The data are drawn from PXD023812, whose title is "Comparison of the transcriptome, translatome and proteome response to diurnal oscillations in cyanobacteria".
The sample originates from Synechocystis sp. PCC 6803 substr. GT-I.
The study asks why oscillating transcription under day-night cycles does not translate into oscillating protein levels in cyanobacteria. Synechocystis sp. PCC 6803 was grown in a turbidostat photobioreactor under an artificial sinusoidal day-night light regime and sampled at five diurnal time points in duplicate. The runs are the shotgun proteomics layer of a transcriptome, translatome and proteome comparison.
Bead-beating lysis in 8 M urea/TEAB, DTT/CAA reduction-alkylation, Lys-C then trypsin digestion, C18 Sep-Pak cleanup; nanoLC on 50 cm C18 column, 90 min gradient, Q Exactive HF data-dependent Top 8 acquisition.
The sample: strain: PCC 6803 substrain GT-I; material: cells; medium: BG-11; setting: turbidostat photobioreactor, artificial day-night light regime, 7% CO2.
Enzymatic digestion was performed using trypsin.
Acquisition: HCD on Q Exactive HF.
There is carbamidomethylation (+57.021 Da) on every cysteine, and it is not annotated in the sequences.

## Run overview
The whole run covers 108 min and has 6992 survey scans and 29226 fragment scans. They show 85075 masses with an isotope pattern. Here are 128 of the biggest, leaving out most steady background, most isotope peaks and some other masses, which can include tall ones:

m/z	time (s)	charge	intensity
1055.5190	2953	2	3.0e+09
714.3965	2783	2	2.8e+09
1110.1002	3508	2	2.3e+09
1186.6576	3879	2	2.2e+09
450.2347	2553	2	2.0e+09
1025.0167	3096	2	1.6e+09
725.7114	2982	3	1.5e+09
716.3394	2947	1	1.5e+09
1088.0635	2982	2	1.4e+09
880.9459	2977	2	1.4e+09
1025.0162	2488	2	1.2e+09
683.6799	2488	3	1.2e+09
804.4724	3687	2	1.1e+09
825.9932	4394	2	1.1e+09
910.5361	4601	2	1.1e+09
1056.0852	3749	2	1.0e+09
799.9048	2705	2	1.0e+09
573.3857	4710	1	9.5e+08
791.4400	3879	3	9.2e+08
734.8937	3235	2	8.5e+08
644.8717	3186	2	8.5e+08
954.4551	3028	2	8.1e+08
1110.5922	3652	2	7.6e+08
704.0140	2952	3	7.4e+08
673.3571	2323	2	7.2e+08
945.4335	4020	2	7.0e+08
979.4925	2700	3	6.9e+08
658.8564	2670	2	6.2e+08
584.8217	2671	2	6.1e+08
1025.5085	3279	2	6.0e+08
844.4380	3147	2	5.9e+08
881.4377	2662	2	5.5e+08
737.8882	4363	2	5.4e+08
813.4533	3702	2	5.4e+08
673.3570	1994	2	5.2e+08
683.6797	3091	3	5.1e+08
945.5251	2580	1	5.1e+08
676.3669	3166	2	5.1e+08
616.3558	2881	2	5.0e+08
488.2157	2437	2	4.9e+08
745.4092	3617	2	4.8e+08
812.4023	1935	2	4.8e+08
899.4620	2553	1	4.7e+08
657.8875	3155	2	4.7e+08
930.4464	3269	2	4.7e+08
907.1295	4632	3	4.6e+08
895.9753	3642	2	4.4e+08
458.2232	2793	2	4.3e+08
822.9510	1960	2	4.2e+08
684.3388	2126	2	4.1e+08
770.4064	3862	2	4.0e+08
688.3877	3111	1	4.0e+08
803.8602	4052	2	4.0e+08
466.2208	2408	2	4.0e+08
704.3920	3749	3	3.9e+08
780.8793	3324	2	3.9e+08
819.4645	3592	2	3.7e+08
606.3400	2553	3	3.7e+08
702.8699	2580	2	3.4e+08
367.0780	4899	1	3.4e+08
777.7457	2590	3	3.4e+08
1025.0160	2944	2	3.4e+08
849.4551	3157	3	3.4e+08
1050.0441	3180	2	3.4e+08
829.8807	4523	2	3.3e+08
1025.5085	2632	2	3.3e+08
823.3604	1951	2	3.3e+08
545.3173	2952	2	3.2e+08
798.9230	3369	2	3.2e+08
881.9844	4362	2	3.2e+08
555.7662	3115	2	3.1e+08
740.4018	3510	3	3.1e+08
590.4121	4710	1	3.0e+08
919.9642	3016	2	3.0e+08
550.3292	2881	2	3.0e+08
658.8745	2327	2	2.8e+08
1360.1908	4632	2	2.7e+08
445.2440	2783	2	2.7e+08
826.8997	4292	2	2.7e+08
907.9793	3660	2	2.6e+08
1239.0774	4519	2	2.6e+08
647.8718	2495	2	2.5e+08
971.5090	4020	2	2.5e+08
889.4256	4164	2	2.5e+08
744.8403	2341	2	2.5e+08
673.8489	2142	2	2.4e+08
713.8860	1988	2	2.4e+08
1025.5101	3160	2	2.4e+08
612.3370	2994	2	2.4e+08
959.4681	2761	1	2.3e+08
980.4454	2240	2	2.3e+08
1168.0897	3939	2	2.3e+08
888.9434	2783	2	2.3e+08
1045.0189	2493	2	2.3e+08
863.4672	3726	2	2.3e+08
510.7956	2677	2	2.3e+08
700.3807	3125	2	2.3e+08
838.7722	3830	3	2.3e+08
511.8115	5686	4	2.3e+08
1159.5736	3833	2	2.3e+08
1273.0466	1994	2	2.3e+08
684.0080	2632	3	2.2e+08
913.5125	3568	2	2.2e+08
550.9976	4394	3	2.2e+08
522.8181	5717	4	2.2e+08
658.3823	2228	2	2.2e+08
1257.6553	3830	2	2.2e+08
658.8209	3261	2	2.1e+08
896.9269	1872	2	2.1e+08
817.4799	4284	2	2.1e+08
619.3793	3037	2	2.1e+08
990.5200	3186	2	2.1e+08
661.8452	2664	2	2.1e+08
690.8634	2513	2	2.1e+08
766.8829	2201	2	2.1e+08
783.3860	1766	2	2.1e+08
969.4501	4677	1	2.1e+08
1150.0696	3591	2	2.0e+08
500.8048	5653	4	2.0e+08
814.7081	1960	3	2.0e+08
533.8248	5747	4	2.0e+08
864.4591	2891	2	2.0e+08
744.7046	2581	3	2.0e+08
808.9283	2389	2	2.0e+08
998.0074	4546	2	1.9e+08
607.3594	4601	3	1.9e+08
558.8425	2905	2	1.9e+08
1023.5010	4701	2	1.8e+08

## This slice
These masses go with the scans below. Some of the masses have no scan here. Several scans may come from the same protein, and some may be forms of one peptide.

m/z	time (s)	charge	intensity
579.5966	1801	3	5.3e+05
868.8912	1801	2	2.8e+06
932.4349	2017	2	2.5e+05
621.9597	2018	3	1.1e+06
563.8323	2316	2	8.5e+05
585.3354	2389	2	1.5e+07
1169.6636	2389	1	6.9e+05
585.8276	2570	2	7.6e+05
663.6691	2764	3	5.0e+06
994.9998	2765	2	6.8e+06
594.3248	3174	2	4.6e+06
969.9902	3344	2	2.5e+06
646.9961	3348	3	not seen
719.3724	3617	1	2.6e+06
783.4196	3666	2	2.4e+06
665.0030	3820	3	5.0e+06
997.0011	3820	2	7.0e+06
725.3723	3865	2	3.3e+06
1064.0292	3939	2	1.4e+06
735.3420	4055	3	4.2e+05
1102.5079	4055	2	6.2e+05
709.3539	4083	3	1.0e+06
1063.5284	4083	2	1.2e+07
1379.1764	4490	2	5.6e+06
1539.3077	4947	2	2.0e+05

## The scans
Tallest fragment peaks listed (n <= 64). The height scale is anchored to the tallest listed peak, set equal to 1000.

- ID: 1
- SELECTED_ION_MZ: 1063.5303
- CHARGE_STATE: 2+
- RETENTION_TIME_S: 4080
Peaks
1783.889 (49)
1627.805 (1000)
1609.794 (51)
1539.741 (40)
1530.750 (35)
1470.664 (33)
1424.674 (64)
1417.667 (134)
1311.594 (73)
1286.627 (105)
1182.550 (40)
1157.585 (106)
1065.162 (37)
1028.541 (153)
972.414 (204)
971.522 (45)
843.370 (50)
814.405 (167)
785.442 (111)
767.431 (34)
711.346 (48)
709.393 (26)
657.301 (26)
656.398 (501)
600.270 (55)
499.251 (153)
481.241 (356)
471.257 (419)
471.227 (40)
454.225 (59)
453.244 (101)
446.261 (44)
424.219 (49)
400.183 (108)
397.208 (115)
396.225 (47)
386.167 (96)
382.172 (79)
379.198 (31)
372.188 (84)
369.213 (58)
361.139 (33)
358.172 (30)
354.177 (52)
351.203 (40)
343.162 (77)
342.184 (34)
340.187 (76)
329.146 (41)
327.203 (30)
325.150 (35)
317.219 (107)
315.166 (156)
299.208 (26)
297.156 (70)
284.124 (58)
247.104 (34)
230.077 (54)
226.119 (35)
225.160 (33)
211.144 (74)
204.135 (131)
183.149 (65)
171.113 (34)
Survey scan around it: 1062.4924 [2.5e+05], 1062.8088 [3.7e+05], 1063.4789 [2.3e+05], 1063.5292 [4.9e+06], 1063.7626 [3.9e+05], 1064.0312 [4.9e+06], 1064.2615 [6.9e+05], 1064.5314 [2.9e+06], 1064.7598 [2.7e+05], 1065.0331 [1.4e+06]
Ions assigned:
1627.805 y14+
656.398 y6+
471.257 a6+
481.241 b6-H2O+
814.405 y14++
315.166 a4+
499.251 b6+
1028.541 y9+
1417.667 y12+
204.135 y2+
785.442 y7+
400.183 b5+
317.219 y3+
1157.585 y10+
1286.627 y11+
372.188 a5+
382.172 b5-H2O+
343.162 b4+
340.187 internal EPL
211.144 internal PL
183.149 internal PL-CO
600.270 internal PLMEE
230.077 b3+
1609.794 y14-H2O+
1783.889 y16+
971.522 y8+
446.261 y4+
471.227 internal PLME
325.150 b4-H2O+
1530.750 y13+
342.184 internal PLM
767.431 y7-H2O+
171.113 internal GI
1470.664 b14+
327.203 internal GIGV
299.208 y3-H2O+
709.393 b8+
Call: GN(+0.98)GIGVPLMEEGWEPLEIGK
Probability: 98%
From: 1-deoxy-D-xylulose-5-phosphate synthase (dxs, P73067)

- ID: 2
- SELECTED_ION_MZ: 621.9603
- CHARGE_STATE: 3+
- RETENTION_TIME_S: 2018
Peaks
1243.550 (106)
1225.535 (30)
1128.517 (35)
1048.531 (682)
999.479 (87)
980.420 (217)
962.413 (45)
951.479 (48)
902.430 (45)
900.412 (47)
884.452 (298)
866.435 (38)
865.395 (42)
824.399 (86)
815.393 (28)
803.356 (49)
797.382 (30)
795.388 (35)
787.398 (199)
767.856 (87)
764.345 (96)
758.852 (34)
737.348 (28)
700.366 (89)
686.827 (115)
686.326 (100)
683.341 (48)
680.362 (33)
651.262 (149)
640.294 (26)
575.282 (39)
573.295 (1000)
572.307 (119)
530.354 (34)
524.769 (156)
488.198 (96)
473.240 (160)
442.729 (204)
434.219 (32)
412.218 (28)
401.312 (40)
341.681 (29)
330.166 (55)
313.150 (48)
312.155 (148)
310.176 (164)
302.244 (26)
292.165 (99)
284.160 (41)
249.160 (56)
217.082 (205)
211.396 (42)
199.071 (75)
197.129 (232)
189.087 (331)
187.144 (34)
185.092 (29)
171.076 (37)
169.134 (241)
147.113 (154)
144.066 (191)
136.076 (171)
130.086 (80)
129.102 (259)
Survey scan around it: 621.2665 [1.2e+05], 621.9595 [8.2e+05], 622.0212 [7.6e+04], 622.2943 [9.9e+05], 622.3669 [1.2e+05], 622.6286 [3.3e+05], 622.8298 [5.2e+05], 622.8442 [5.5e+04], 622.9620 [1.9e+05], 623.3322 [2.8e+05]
Ions assigned:
189.087 a2+
884.452 y7+
129.102 y1-H2O+
980.420 b8+
217.082 b2+
442.729 y7++
787.398 y6+
136.076 imm Y
310.176 y2+
473.240 y3+
147.113 y1+
312.155 b3-H2O+
572.307 y4+
686.827 y11++ iso1
1243.550 y10+
686.326 y11++
292.165 y2-H2O+
488.198 internal KDED
700.366 y5+
767.856 y12++
999.479 y8+
824.399 y13++
130.086 y1-NH3+
199.071 b2-H2O+
330.166 b3+
313.150 internal PSQ
683.341 y5-NH3+
962.413 b8-H2O+
865.395 b7+
575.282 internal PSQVY
866.435 y7-H2O+
1128.517 y9+
758.852 y12-H2O++
434.219 y7-NH3++
1225.535 y10-H2O+
185.092 internal PS
815.393 y13-H2O++
412.218 internal PSQV
Call: DTLYKDEDPSQVYYK
Probability: 99%
From: Putative arsenical pump-driving ATPase (sll0086, Q55794)
Probable co-eluting peptide: VPPGVDEAAYVK [z=2] - b2+ 197.129, y6+ 680.362, y7+ 795.388, y9+ 951.479, y10+ 1048.531

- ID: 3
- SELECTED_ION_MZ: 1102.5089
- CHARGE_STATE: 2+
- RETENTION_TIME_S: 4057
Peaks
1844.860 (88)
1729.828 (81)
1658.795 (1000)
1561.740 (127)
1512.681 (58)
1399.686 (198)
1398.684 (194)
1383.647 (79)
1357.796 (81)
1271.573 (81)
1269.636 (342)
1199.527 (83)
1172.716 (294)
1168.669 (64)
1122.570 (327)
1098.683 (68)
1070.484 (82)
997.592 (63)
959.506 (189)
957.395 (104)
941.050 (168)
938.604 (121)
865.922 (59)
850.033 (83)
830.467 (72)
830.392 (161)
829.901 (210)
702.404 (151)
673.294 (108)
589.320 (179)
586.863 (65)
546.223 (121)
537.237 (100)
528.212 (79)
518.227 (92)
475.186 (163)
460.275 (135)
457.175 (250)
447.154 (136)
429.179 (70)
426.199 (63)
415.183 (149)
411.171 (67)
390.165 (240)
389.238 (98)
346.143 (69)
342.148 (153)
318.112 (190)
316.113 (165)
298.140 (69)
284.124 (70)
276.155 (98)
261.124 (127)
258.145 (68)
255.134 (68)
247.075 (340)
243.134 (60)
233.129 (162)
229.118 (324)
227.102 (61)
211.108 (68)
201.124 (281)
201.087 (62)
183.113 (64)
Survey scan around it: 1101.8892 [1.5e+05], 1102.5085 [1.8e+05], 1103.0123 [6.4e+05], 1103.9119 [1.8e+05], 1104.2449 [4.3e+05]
Ions assigned:
1658.795 y13+
1269.636 y10+
247.075 internal MD
1122.570 y9+
229.118 b2+
201.124 a2+
457.175 b4-H2O+
390.165 internal PYE
829.901 y13++
1399.686 y11+ iso1
1398.684 y11+
318.112 internal MDA
959.506 y8+
589.320 y5+
475.186 b4+
233.129 internal PY-CO
342.148 b3-H2O+
702.404 y6+
460.275 y4+
261.124 internal PY
1561.740 y12+
546.223 b5+
537.237 internal PYEF
276.155 y2+
389.238 y3+
518.227 a5+
1844.860 y15+
1729.828 y14+
528.212 b5-H2O+
830.467 y7+
284.124 internal DAP
346.143 internal VMD
258.145 y2-H2O+
211.108 b2-H2O+
201.087 internal EA
243.134 internal IE
Call: EVMDAPYEFYEQIEALEK
Probability: 99%
From: Putative arsenical pump-driving ATPase (sll0086, Q55794)

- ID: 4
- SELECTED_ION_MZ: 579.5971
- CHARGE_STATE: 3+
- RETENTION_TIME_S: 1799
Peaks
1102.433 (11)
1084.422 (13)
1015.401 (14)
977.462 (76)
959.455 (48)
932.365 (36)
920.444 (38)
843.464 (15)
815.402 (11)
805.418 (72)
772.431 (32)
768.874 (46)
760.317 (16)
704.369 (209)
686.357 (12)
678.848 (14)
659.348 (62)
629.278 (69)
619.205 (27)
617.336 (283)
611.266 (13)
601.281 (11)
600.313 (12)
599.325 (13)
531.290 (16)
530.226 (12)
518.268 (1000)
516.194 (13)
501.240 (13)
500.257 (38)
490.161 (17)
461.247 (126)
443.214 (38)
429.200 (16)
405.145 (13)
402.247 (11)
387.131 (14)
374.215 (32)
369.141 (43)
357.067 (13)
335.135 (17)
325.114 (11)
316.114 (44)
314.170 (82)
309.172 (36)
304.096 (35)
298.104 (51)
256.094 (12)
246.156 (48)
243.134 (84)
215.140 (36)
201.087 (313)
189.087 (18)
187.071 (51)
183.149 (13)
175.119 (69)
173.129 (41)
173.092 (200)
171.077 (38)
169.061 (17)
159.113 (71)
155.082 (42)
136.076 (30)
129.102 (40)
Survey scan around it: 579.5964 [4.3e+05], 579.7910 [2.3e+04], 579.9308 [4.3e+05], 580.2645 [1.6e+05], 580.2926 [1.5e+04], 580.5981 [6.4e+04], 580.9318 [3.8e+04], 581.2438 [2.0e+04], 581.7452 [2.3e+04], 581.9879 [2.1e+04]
Ions assigned:
518.268 y5+
201.087 b2+
617.336 y6+
704.369 y7+
173.092 a2+
461.247 y4+
243.134 internal EI
314.170 b3+
977.462 y10+
805.418 y8+
175.119 y1+
629.278 b6+
187.071 internal EG
298.104 internal EGE-H2O
959.455 y10-H2O+
246.156 y2+
316.114 internal EGE
443.214 b4+
171.077 internal TS-H2O
500.257 y5-H2O+
920.444 y9+
215.140 internal EI-CO
932.365 b9+
309.172 y6++
304.096 internal MGD
374.215 y3+
189.087 internal TS
169.061 internal EG-H2O
429.200 internal EIEG
760.317 b7+
1015.401 b10-H2O+
599.325 y6-H2O+
501.240 y5-NH3+
405.145 internal MGDT
611.266 b6-H2O+
600.313 y6-NH3+
686.357 y7-H2O+
601.281 a6+
1102.433 b11-H2O+
Call: AEIEGEMGDTSVGSQAR
Probability: 99%
From: Protein RecA (recA, P74737)

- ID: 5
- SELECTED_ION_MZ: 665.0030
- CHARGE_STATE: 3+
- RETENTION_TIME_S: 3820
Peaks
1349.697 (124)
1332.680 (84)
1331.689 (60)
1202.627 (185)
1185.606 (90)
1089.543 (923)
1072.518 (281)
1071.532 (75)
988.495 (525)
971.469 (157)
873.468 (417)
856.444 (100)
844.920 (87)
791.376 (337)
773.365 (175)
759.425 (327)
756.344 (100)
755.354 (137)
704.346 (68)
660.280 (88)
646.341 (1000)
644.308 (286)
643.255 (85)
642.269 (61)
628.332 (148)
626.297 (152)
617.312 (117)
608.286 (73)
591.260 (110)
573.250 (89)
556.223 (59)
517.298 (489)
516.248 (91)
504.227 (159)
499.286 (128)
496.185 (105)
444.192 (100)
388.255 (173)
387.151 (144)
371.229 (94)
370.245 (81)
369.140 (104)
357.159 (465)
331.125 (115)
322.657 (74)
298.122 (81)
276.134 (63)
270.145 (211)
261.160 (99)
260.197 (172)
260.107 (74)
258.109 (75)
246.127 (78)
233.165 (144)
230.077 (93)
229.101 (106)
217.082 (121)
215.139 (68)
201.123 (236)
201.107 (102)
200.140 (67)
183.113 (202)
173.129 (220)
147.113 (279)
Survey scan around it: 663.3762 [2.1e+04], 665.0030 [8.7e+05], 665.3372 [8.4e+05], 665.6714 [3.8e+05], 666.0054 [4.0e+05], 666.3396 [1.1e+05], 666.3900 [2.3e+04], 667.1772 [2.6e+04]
Ions assigned:
646.341 y5+
1089.543 y9+
988.495 y8+
517.298 y4+
357.159 internal PMQ
873.468 y7+
791.376 b7+
759.425 y6+
644.308 b6+
1072.518 y9-NH3+
147.113 y1+
201.123 b2+
173.129 a2+
270.145 b3-H2O+
183.113 b2-H2O+
1202.627 y10+
773.365 b7-H2O+
388.255 y3+
260.197 y2+
504.227 internal PMQF
971.469 y8-NH3+
626.297 b6-H2O+
628.332 y5-H2O+
233.165 internal FL-CO
387.151 internal EEQ
499.286 y4-H2O+
1349.697 y11+
217.082 internal TD
617.312 internal PMQFL
331.125 internal TDN
229.101 internal PM
369.140 internal EEQ-H2O
201.107 internal PM-CO
856.444 y7-NH3+
444.192 internal SPMQ
261.160 internal FL
371.229 y3-NH3+
230.077 internal DN
516.248 b5+
1185.606 y10-NH3+
844.920 y14-NH3++
1332.680 y11-NH3+
370.245 y3-H2O+
1071.532 y9-H2O+
258.109 internal EQ
260.107 internal MQ
215.139 internal LT
276.134 internal QF
1331.689 y11-H2O+
Call: LSSPMQFLTDNLEEQIK
Probability: 99%
From: 1-deoxy-D-xylulose-5-phosphate synthase (dxs, P73067)

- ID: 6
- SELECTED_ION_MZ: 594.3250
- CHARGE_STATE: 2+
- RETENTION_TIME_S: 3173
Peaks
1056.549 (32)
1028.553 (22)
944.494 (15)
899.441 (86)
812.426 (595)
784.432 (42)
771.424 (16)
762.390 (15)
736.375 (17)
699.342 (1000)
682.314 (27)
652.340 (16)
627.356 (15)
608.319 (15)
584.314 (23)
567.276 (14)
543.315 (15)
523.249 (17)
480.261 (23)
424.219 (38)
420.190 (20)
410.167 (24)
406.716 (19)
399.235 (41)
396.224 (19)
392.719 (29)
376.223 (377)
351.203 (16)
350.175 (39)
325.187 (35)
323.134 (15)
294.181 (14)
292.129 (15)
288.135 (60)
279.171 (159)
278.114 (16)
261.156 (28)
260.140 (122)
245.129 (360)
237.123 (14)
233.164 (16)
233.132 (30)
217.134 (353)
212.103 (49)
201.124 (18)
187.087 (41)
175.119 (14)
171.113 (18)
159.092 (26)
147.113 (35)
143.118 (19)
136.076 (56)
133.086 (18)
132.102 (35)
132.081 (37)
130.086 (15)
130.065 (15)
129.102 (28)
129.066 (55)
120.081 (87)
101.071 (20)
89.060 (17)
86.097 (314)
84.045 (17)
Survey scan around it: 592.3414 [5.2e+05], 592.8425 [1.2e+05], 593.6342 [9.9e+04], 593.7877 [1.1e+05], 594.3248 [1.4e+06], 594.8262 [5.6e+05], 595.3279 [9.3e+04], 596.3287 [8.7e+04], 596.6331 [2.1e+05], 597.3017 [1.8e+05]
Ions assigned:
699.342 b6+
812.426 b7+
376.223 y3+
245.129 internal PF
217.134 internal PF-CO
86.097 imm L/I
279.171 y2+
120.081 imm F
784.432 a7+
399.235 b3+
350.175 b6++
132.102 y1+
1056.549 b9+
682.314 b6-NH3+
584.314 b5+
1028.553 a9+
101.071 imm Q
406.716 b7++
84.045 imm E-H2O
Call: RLEGQDIPFL
Probability: 99%
From: Septum site-determining protein MinD (minD, Q55900)

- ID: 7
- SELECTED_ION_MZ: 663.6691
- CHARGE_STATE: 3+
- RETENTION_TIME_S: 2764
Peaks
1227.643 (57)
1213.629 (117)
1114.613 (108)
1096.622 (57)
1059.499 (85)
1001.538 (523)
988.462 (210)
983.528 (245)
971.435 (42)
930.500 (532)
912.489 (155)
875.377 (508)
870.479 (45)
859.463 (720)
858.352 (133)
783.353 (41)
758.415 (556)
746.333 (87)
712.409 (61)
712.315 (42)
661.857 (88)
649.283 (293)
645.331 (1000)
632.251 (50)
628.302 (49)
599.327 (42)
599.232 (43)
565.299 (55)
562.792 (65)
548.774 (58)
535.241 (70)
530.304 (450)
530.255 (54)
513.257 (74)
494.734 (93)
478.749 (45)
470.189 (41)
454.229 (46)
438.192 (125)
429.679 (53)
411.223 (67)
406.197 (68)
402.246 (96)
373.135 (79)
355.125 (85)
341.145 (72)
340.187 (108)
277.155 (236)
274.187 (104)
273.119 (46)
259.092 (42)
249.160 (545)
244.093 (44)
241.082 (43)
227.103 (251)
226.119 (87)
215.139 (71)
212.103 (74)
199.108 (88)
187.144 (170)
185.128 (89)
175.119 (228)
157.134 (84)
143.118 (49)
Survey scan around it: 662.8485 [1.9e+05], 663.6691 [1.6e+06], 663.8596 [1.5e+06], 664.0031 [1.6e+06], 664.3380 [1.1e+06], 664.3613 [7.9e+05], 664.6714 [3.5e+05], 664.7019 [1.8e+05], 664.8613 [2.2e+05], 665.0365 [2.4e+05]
Ions assigned:
645.331 y5+
859.463 y7+
758.415 y6+
249.160 a2+
930.500 y8+
1001.538 y9+
875.377 b7+
530.304 y4+
649.283 b5+
227.103 internal PE
983.528 y9-H2O+
277.155 b2+
175.119 y1+
988.462 b8+
187.144 internal TI-CO
912.489 y8-H2O+
858.352 b7-NH3+
1114.613 y10+
340.187 internal PEI
274.187 y2+
402.246 y3+
185.128 internal IA
199.108 internal PE-CO
661.857 y12-H2O++
746.333 b6+
1059.499 b9+
355.125 internal EEN-H2O
157.134 internal IA-CO
373.135 internal EEN
212.103 internal NP
341.145 internal ENP
215.139 internal TI
535.241 b4+
406.197 b3+
411.223 internal PEIA
632.251 b5-NH3+
628.302 y5-NH3+
454.229 internal NPEI
244.093 internal EN
241.082 internal EE-H2O
971.435 b8-NH3+
259.092 internal EE
470.189 internal EENP
Call: YLEENPEIAATIDQQVR
Probability: 99%
From: Protein RecA (recA, P74737)

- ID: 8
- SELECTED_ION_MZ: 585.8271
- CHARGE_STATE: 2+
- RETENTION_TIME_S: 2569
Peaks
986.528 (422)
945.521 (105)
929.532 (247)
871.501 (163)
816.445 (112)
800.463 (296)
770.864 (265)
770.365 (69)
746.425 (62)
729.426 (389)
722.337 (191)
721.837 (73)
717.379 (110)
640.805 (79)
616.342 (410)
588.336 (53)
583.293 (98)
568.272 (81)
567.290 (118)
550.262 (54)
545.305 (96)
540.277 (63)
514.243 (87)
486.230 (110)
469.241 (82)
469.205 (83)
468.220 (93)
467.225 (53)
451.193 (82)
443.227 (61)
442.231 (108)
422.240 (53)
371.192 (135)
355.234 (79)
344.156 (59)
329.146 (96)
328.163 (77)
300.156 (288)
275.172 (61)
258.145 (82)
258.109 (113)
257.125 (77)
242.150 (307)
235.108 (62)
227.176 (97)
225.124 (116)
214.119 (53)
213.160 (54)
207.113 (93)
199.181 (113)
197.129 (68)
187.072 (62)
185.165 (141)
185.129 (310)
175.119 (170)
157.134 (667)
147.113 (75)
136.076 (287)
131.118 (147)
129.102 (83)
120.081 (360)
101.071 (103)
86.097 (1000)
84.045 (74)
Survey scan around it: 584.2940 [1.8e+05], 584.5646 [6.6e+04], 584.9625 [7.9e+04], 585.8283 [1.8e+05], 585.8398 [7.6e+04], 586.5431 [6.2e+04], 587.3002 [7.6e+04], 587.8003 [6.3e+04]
Ions assigned:
86.097 imm L/I
157.134 a2+
986.528 y9+
616.342 y5+
729.426 y6+
185.129 b2+
242.150 internal QI
800.463 y7+
300.156 b3+
175.119 y1+
871.501 y8+
371.192 b4+
258.109 internal N(+0.98)AA
442.231 b5+
101.071 imm Q
545.305 y4+
84.045 imm E-H2O
187.072 internal N(+0.98)A
Call: ALN(+0.98)AALAQIER
Probability: 99%
From: Protein RecA (recA, P74737)

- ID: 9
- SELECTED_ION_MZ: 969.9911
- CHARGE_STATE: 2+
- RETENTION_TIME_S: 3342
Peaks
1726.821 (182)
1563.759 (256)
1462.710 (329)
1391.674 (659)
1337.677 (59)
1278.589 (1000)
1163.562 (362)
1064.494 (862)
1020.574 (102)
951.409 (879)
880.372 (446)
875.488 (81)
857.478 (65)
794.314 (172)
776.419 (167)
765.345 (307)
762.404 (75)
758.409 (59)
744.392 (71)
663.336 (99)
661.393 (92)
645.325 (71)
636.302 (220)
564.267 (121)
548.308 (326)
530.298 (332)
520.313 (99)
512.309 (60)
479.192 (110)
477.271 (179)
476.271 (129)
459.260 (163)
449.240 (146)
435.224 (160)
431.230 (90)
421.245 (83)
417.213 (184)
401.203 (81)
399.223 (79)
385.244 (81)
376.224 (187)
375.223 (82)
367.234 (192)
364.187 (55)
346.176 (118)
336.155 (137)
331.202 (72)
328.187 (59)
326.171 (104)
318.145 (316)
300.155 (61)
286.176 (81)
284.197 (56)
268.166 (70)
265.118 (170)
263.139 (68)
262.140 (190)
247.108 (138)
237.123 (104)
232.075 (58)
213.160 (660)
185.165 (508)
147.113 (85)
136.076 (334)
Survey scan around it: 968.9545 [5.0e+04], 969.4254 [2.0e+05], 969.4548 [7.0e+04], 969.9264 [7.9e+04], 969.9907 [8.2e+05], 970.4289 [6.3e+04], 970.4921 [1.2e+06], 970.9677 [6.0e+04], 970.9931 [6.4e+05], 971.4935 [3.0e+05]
Ions assigned:
1278.589 y11+
951.409 y8+
1064.494 y9+
213.160 b2+
1391.674 y12+
185.165 a2+
880.372 y7+
1163.562 y10+
136.076 imm Y
530.298 b5-H2O+
1462.710 y13+
548.308 b5+
318.145 internal YTA-H2O
765.345 y6+
1563.759 y14+
636.302 y5+
262.140 y2+
376.224 b3+
1726.821 y15+
477.271 b4+
265.118 internal YT
776.419 b7+
459.260 b4-H2O+
435.224 internal VYTA
449.240 internal YTAI
247.108 internal YT-H2O
336.155 internal YTA
476.271 y4+
346.176 internal VYT-H2O
237.123 internal YT-CO
520.313 a5+
661.393 b6+
147.113 y1+
375.223 y3+
401.203 internal TAID
875.488 b8+
286.176 internal TAI
399.223 internal AIDV
268.166 internal TAI-H2O
263.139 internal VY
857.478 b8-H2O+
300.155 internal AID
328.187 internal IDV
758.409 b7-H2O+
284.197 internal VLA
364.187 internal VYT
Call: IVYTAIDVLADECTIDK
Probability: 99%
From: Septum site-determining protein MinD (minD, Q55900)

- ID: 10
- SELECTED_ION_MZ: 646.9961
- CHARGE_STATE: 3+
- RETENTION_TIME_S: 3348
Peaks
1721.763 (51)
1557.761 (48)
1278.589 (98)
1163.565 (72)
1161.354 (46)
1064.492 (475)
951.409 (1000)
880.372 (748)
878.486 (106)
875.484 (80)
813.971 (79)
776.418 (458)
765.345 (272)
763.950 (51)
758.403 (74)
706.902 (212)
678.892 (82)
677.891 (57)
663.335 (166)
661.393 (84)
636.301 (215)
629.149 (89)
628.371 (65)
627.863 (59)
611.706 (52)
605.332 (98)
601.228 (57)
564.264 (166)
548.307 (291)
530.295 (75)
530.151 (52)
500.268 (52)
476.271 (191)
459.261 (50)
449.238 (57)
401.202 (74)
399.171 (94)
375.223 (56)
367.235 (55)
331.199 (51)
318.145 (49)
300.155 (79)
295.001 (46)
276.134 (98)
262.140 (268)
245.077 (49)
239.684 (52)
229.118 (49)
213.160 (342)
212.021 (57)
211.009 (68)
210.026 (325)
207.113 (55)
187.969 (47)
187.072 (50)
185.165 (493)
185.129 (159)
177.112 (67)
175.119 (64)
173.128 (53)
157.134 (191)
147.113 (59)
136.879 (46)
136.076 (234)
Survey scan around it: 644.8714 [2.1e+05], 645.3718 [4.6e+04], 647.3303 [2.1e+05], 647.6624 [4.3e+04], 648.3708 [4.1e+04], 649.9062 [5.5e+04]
Same neutral mass as scan 9, in a different charge state and at about the same time. Shared peaks include that scan's y4+, y5+, y6+, y7+, y8+, y9+, y10+ and y11+.
Ions assigned:
951.409 y8+
880.372 y7+
185.165 a2+
1064.492 y9+
776.418 b7+
213.160 b2+
548.307 b5+
765.345 y6+
262.140 y2+
136.076 imm Y
636.301 y5+
476.271 y4+
157.134 internal AI-CO
185.129 internal AI
1278.589 y11+
661.393 b6+
875.484 b8+
300.155 internal AID
530.295 b5-H2O+
758.403 b7-H2O+
401.202 internal TAID
1163.565 y10+
147.113 y1+
449.238 internal YTAI
375.223 y3+
459.261 b4-H2O+
187.072 internal AD
245.077 internal DE
229.118 internal ID
Call: IVYTAIDVLADECTIDK
Probability: 99%
From: Septum site-determining protein MinD (minD, Q55900)

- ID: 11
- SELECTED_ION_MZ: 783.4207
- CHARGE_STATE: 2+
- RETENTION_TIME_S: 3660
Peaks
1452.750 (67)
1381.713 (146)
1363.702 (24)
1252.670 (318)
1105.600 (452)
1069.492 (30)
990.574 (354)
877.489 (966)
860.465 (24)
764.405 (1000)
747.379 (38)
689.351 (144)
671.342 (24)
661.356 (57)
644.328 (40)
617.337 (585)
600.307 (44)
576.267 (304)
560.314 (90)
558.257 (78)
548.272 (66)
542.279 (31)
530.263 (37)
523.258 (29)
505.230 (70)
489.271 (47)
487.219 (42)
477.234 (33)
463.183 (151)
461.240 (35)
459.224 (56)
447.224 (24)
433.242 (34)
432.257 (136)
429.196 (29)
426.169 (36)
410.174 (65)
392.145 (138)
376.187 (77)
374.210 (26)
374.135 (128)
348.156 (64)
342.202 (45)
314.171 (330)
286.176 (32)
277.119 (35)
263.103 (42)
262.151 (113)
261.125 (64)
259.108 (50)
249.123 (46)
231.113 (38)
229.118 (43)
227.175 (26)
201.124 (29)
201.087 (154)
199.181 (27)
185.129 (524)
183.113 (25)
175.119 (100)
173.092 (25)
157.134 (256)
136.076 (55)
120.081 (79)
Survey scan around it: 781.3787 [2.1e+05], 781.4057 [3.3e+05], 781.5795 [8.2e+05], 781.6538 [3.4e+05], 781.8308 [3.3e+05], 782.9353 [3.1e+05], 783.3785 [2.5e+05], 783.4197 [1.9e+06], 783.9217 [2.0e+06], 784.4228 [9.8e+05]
Ions assigned:
764.405 y7+
877.489 y8+
617.337 y6+
185.129 b2+
1105.600 y10+
990.574 y9+
314.171 b3+
1252.670 y11+
576.267 b5+
157.134 a2+
201.087 internal AE
463.183 internal AEFD
1381.713 y12+
689.351 b6+
392.145 internal EFD
432.257 y4+
374.135 internal EFD-H2O
262.151 y2+
175.119 y1+
560.314 y5+
120.081 imm F
558.257 b5-H2O+
376.187 internal FDI
505.230 internal EFDI
1452.750 y13+
548.272 a5+
348.156 internal AEF
661.356 a6+
259.108 internal EF-H2O
489.271 internal FDII
249.123 internal EF-CO
342.202 internal DII
600.307 y6-NH3+
229.118 internal DI
263.103 internal FD
747.379 y7-NH3+
461.240 b4+
277.119 internal EF
433.242 a4+
286.176 a3+
201.124 internal IS
199.181 internal II-CO
227.175 internal II
183.113 internal IS-H2O
173.092 internal AE-CO
1363.702 y12-H2O+
671.342 b6-H2O+
860.465 y8-NH3+
Call: IAEFDIIFGQGISR
Probability: 99%
From: Protein RecA (recA, P74737)

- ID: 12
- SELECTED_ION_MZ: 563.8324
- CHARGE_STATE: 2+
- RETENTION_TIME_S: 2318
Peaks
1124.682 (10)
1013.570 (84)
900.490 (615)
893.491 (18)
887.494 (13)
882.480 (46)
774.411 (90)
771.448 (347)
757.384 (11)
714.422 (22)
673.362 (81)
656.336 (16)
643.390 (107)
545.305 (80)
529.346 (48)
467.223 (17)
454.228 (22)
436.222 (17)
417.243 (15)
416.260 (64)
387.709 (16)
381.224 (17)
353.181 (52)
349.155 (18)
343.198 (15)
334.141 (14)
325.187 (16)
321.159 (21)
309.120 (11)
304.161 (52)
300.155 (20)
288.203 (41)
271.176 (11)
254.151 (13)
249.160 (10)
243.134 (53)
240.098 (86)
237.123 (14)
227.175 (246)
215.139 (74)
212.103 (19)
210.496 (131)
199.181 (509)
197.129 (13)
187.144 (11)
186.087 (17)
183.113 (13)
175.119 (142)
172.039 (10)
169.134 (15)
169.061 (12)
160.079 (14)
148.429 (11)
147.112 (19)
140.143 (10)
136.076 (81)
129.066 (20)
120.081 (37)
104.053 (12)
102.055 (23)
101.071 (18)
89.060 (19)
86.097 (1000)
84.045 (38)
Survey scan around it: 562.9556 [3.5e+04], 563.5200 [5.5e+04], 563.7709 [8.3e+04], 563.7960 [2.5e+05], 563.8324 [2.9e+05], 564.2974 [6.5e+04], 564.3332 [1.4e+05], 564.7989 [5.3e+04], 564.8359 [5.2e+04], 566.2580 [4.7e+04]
Ions assigned:
86.097 imm L/I
900.490 y8+
199.181 a2+
771.448 y7+
227.175 b2+
175.119 y1+
643.390 y5+
1013.570 y9+
215.139 internal LE-CO
416.260 y3+
243.134 internal LE
529.346 y4+
882.480 y8-H2O+
288.203 y2+
84.045 imm E-H2O
102.055 imm E
714.422 y6+
300.155 internal LEG
129.066 internal GA
101.071 imm Q
186.087 internal AN
271.176 y2-NH3+
Call: ILEGANLQIR
Probability: 99%
From: Cation-transporting ATPase E1-E2 ATPase (sll0672, Q59999)

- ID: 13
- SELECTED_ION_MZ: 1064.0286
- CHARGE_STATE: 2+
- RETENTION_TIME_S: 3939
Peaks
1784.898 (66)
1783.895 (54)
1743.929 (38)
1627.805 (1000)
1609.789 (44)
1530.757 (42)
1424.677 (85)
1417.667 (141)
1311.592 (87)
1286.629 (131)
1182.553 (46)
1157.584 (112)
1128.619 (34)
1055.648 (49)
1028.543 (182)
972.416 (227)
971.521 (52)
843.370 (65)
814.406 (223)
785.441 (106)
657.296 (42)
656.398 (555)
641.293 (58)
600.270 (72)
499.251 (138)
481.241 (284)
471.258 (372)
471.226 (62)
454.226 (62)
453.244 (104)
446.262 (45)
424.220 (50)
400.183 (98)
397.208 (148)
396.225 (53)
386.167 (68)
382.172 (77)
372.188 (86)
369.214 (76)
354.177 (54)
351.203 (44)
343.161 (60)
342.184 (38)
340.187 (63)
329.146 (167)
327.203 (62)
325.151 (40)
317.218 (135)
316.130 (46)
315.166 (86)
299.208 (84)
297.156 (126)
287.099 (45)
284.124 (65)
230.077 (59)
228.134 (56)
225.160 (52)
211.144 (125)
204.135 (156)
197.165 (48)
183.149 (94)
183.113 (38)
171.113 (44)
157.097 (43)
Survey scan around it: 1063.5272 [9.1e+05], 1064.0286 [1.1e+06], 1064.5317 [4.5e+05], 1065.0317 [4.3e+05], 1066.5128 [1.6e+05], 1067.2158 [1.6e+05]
Ions assigned:
1627.805 y14+
656.398 y6+
471.258 a6+
481.241 b6-H2O+
814.406 y14++
1028.543 y9+
204.135 y2+
1417.667 y12+
499.251 b6+
317.218 y3+
1286.629 y11+
211.144 internal PL
1157.584 y10+
785.441 y7+
400.183 b5+
183.149 internal PL-CO
315.166 a4+
372.188 a5+
299.208 y3-H2O+
382.172 b5-H2O+
600.270 internal PLMEE
1784.898 y16+ iso1
340.187 internal EPL
471.226 internal PLME
327.203 internal GIGV
343.161 b4+
230.077 b3+
228.134 internal GIG
1783.895 y16+
971.521 y8+
316.130 internal WE
446.262 y4+
1609.789 y14-H2O+
171.113 internal GI
157.097 internal GV
657.296 internal PLMEEG
1530.757 y13+
325.151 b4-H2O+
342.184 internal PLM
Call: GN(+0.98)GIGVPLMEEGWEPLEIGK isolated at M+1
Probability: 90%
From: 1-deoxy-D-xylulose-5-phosphate synthase (dxs, P73067)

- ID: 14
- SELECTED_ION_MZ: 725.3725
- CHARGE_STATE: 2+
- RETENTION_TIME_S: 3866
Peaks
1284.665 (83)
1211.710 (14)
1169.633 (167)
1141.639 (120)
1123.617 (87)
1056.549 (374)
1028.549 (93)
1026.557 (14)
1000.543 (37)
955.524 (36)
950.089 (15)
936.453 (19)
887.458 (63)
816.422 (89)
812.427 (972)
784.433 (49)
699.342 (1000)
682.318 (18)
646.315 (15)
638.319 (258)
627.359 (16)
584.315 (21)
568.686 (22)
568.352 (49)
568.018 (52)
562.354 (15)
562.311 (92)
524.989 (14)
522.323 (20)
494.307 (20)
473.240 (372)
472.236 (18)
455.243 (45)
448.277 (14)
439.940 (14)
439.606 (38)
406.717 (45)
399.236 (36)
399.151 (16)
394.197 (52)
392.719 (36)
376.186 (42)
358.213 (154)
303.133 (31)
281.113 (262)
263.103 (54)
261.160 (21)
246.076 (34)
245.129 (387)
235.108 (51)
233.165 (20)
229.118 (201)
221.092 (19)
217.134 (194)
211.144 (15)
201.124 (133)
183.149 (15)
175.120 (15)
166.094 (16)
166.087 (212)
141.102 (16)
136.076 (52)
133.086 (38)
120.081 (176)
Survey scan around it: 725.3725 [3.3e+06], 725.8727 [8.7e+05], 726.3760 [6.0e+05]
Against scan 6, this peptide measures about 262.09 Da heavier. The peaks in common include that scan's b3+, b5+, b6+, b7+, b7++ and b9+. Shifted by that mass: that scan's y1+ to 394.197 (y3+ here), y3+ to 638.319 (y5+ here).
Ions assigned:
699.342 b6+
812.427 b7+
245.129 internal PF
1056.549 b9+
473.240 internal DIPF
281.113 y2+
638.319 y5+
166.087 y1+
229.118 internal DI
217.134 internal PF-CO
120.081 imm F
1169.633 b10+
358.213 internal IPF
201.124 internal DI-CO
1141.639 a10+
1028.549 a9+
1284.665 b11+
263.103 y2-H2O+
394.197 y3+
784.433 a7+
406.717 b7++
455.243 b8++
376.186 y3-H2O+
399.236 b3+
584.315 b5+
261.160 internal FL
233.165 internal FL-CO
682.318 b6-NH3+
183.149 internal IP-CO
211.144 internal IP
Call: RLEGQDIPFLDF
Probability: 99%
From: Septum site-determining protein MinD (minD, Q55900)

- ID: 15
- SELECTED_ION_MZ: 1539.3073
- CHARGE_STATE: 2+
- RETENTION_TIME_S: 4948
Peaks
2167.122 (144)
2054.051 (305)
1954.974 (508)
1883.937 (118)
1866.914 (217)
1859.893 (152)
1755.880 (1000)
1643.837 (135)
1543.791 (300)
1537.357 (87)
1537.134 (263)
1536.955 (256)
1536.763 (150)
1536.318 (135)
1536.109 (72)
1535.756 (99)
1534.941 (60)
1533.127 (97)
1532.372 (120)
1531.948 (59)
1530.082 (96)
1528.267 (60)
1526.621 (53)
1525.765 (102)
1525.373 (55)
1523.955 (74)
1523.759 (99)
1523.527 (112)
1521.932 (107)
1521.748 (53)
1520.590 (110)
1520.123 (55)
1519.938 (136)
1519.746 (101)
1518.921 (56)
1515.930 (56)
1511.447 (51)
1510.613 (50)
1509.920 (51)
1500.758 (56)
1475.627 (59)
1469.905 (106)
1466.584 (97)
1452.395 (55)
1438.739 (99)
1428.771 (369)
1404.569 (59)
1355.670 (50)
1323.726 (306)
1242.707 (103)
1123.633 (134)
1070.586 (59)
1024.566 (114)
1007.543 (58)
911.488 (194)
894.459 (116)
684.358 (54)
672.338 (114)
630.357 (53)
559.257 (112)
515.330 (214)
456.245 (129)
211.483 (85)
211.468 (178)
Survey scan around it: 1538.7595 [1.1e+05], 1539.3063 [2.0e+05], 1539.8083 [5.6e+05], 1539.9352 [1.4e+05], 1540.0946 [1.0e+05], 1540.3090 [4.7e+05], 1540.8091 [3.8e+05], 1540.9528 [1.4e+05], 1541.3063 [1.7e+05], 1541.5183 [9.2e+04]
Ions assigned:
1755.880 y16+
1954.974 y18+
1428.771 y13+
2054.051 y19+
1543.791 y14+
1866.914 y17-NH3+
515.330 y4+
911.488 b9+
2167.122 y20+
1123.633 b11+
456.245 b5+
1883.937 y17+
894.459 b9-NH3+
1024.566 b10+
1242.707 y11+
1438.739 y27-NH3++
1007.543 b10-NH3+
684.358 b7+
630.357 y5+
Call: ALGVDIDNLLVAQPDN(+0.98)GESALEIVDQLVR
Probability: 90%
From: Protein RecA (recA, P74737)

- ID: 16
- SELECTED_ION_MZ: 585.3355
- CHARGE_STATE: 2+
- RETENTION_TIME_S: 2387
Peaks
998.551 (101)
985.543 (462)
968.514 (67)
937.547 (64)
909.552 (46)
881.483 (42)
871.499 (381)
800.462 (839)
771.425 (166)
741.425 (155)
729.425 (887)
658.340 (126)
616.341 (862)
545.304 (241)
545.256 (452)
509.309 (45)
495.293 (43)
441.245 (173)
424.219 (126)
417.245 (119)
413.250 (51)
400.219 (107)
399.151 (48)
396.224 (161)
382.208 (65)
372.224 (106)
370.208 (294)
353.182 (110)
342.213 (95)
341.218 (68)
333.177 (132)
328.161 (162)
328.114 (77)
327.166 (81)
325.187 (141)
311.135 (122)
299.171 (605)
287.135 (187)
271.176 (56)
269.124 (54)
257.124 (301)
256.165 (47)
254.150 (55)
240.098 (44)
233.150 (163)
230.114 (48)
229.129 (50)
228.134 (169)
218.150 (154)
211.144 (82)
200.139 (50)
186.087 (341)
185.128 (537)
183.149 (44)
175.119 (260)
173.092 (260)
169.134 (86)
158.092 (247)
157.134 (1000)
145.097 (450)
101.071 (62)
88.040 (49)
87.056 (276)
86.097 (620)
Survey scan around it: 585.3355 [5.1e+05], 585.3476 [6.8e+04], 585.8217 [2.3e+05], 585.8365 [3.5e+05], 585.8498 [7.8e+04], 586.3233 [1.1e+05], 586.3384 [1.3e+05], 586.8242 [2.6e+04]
Compared with scan 8, this peptide measures about 0.98 Da lighter. Recurring here: scan 8's b2+, y1+, y4+, y5+, y6+, y7+ and y8+. Moved by the same mass: that scan's b3+ to 299.171, b4+ to 370.208, b5+ to 441.245, y9+ to 985.543.
Ions assigned:
157.134 a2+
729.425 y6+
616.341 y5+
800.462 y7+
86.097 imm L/I
299.171 b3+
185.128 b2+
985.543 y9+
871.499 y8+
186.087 internal NA
257.124 internal NAA
370.208 b4+
87.056 imm N
175.119 y1+
158.092 y1-NH3+
545.304 y4+
287.135 y2-NH3+
441.245 b5+
228.134 internal LN
424.219 b5-NH3+
417.245 y3+
353.182 b4-NH3+
400.219 y3-NH3+
342.213 a4+
968.514 y9-NH3+
101.071 imm Q
271.176 a3+
413.250 a5+
200.139 internal LN-CO
256.165 internal AAL
Call: ALNAALAQIER
Probability: 99%
From: Protein RecA (recA, P74737)

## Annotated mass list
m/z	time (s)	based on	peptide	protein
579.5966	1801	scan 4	AEIEGEMGDTSVGSQAR	recA
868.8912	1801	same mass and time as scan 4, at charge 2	AEIEGEMGDTSVGSQAR	recA
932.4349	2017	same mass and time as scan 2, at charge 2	DTLYKDEDPSQVYYK	sll0086
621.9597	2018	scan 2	DTLYKDEDPSQVYYK	sll0086
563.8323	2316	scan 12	ILEGANLQIR	Cation-transporting ATPase E1-E2 ATPase (Q59999)
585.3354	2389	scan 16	ALNAALAQIER	recA
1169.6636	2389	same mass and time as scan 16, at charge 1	ALNAALAQIER	recA
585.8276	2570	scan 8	ALN(+0.98)AALAQIER	recA
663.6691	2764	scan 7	YLEENPEIAATIDQQVR	recA
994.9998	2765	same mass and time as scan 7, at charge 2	YLEENPEIAATIDQQVR	recA
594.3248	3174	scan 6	RLEGQDIPFL	minD
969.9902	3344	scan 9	IVYTAIDVLADECTIDK	minD
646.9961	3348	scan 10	IVYTAIDVLADECTIDK	minD
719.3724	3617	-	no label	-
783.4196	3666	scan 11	IAEFDIIFGQGISR	recA
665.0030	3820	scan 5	LSSPMQFLTDNLEEQIK	dxs
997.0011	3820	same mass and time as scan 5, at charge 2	LSSPMQFLTDNLEEQIK	dxs
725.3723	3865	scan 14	RLEGQDIPFLDF	minD
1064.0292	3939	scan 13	GN(+0.98)GIGVPLMEEGWEPLEIGK isolated at M+1	dxs
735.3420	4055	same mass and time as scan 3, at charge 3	EVMDAPYEFYEQIEALEK	sll0086
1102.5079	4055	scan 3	EVMDAPYEFYEQIEALEK	sll0086
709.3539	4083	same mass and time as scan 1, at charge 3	GN(+0.98)GIGVPLMEEGWEPLEIGK	dxs
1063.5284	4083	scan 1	GN(+0.98)GIGVPLMEEGWEPLEIGK	dxs
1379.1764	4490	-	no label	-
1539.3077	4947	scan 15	ALGVDIDNLLVAQPDN(+0.98)GESALEIVDQLVR	recA

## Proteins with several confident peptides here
- Scans 1, 5 and 13: 2 peptides of 1-deoxy-D-xylulose-5-phosphate synthase (dxs, P73067). These scans cover residues 194-210 and 479-498 of its 640 residues.
- Scans 2 and 3: 2 peptides of Putative arsenical pump-driving ATPase (sll0086, Q55794). These scans cover residues 186-203 and 303-317 of its 396 residues.
- Scans 4, 7, 8, 11, 15 and 16: 5 peptides of Protein RecA (recA, P74737). These scans cover residues 12-22, 108-136, 155-171, 260-273 and 311-327 of its 354 residues.
- Scans 6, 9, 10 and 14: 3 peptides of Septum site-determining protein MinD (minD, Q55900). These scans cover residues 56-72 and 237-248 of its 266 residues.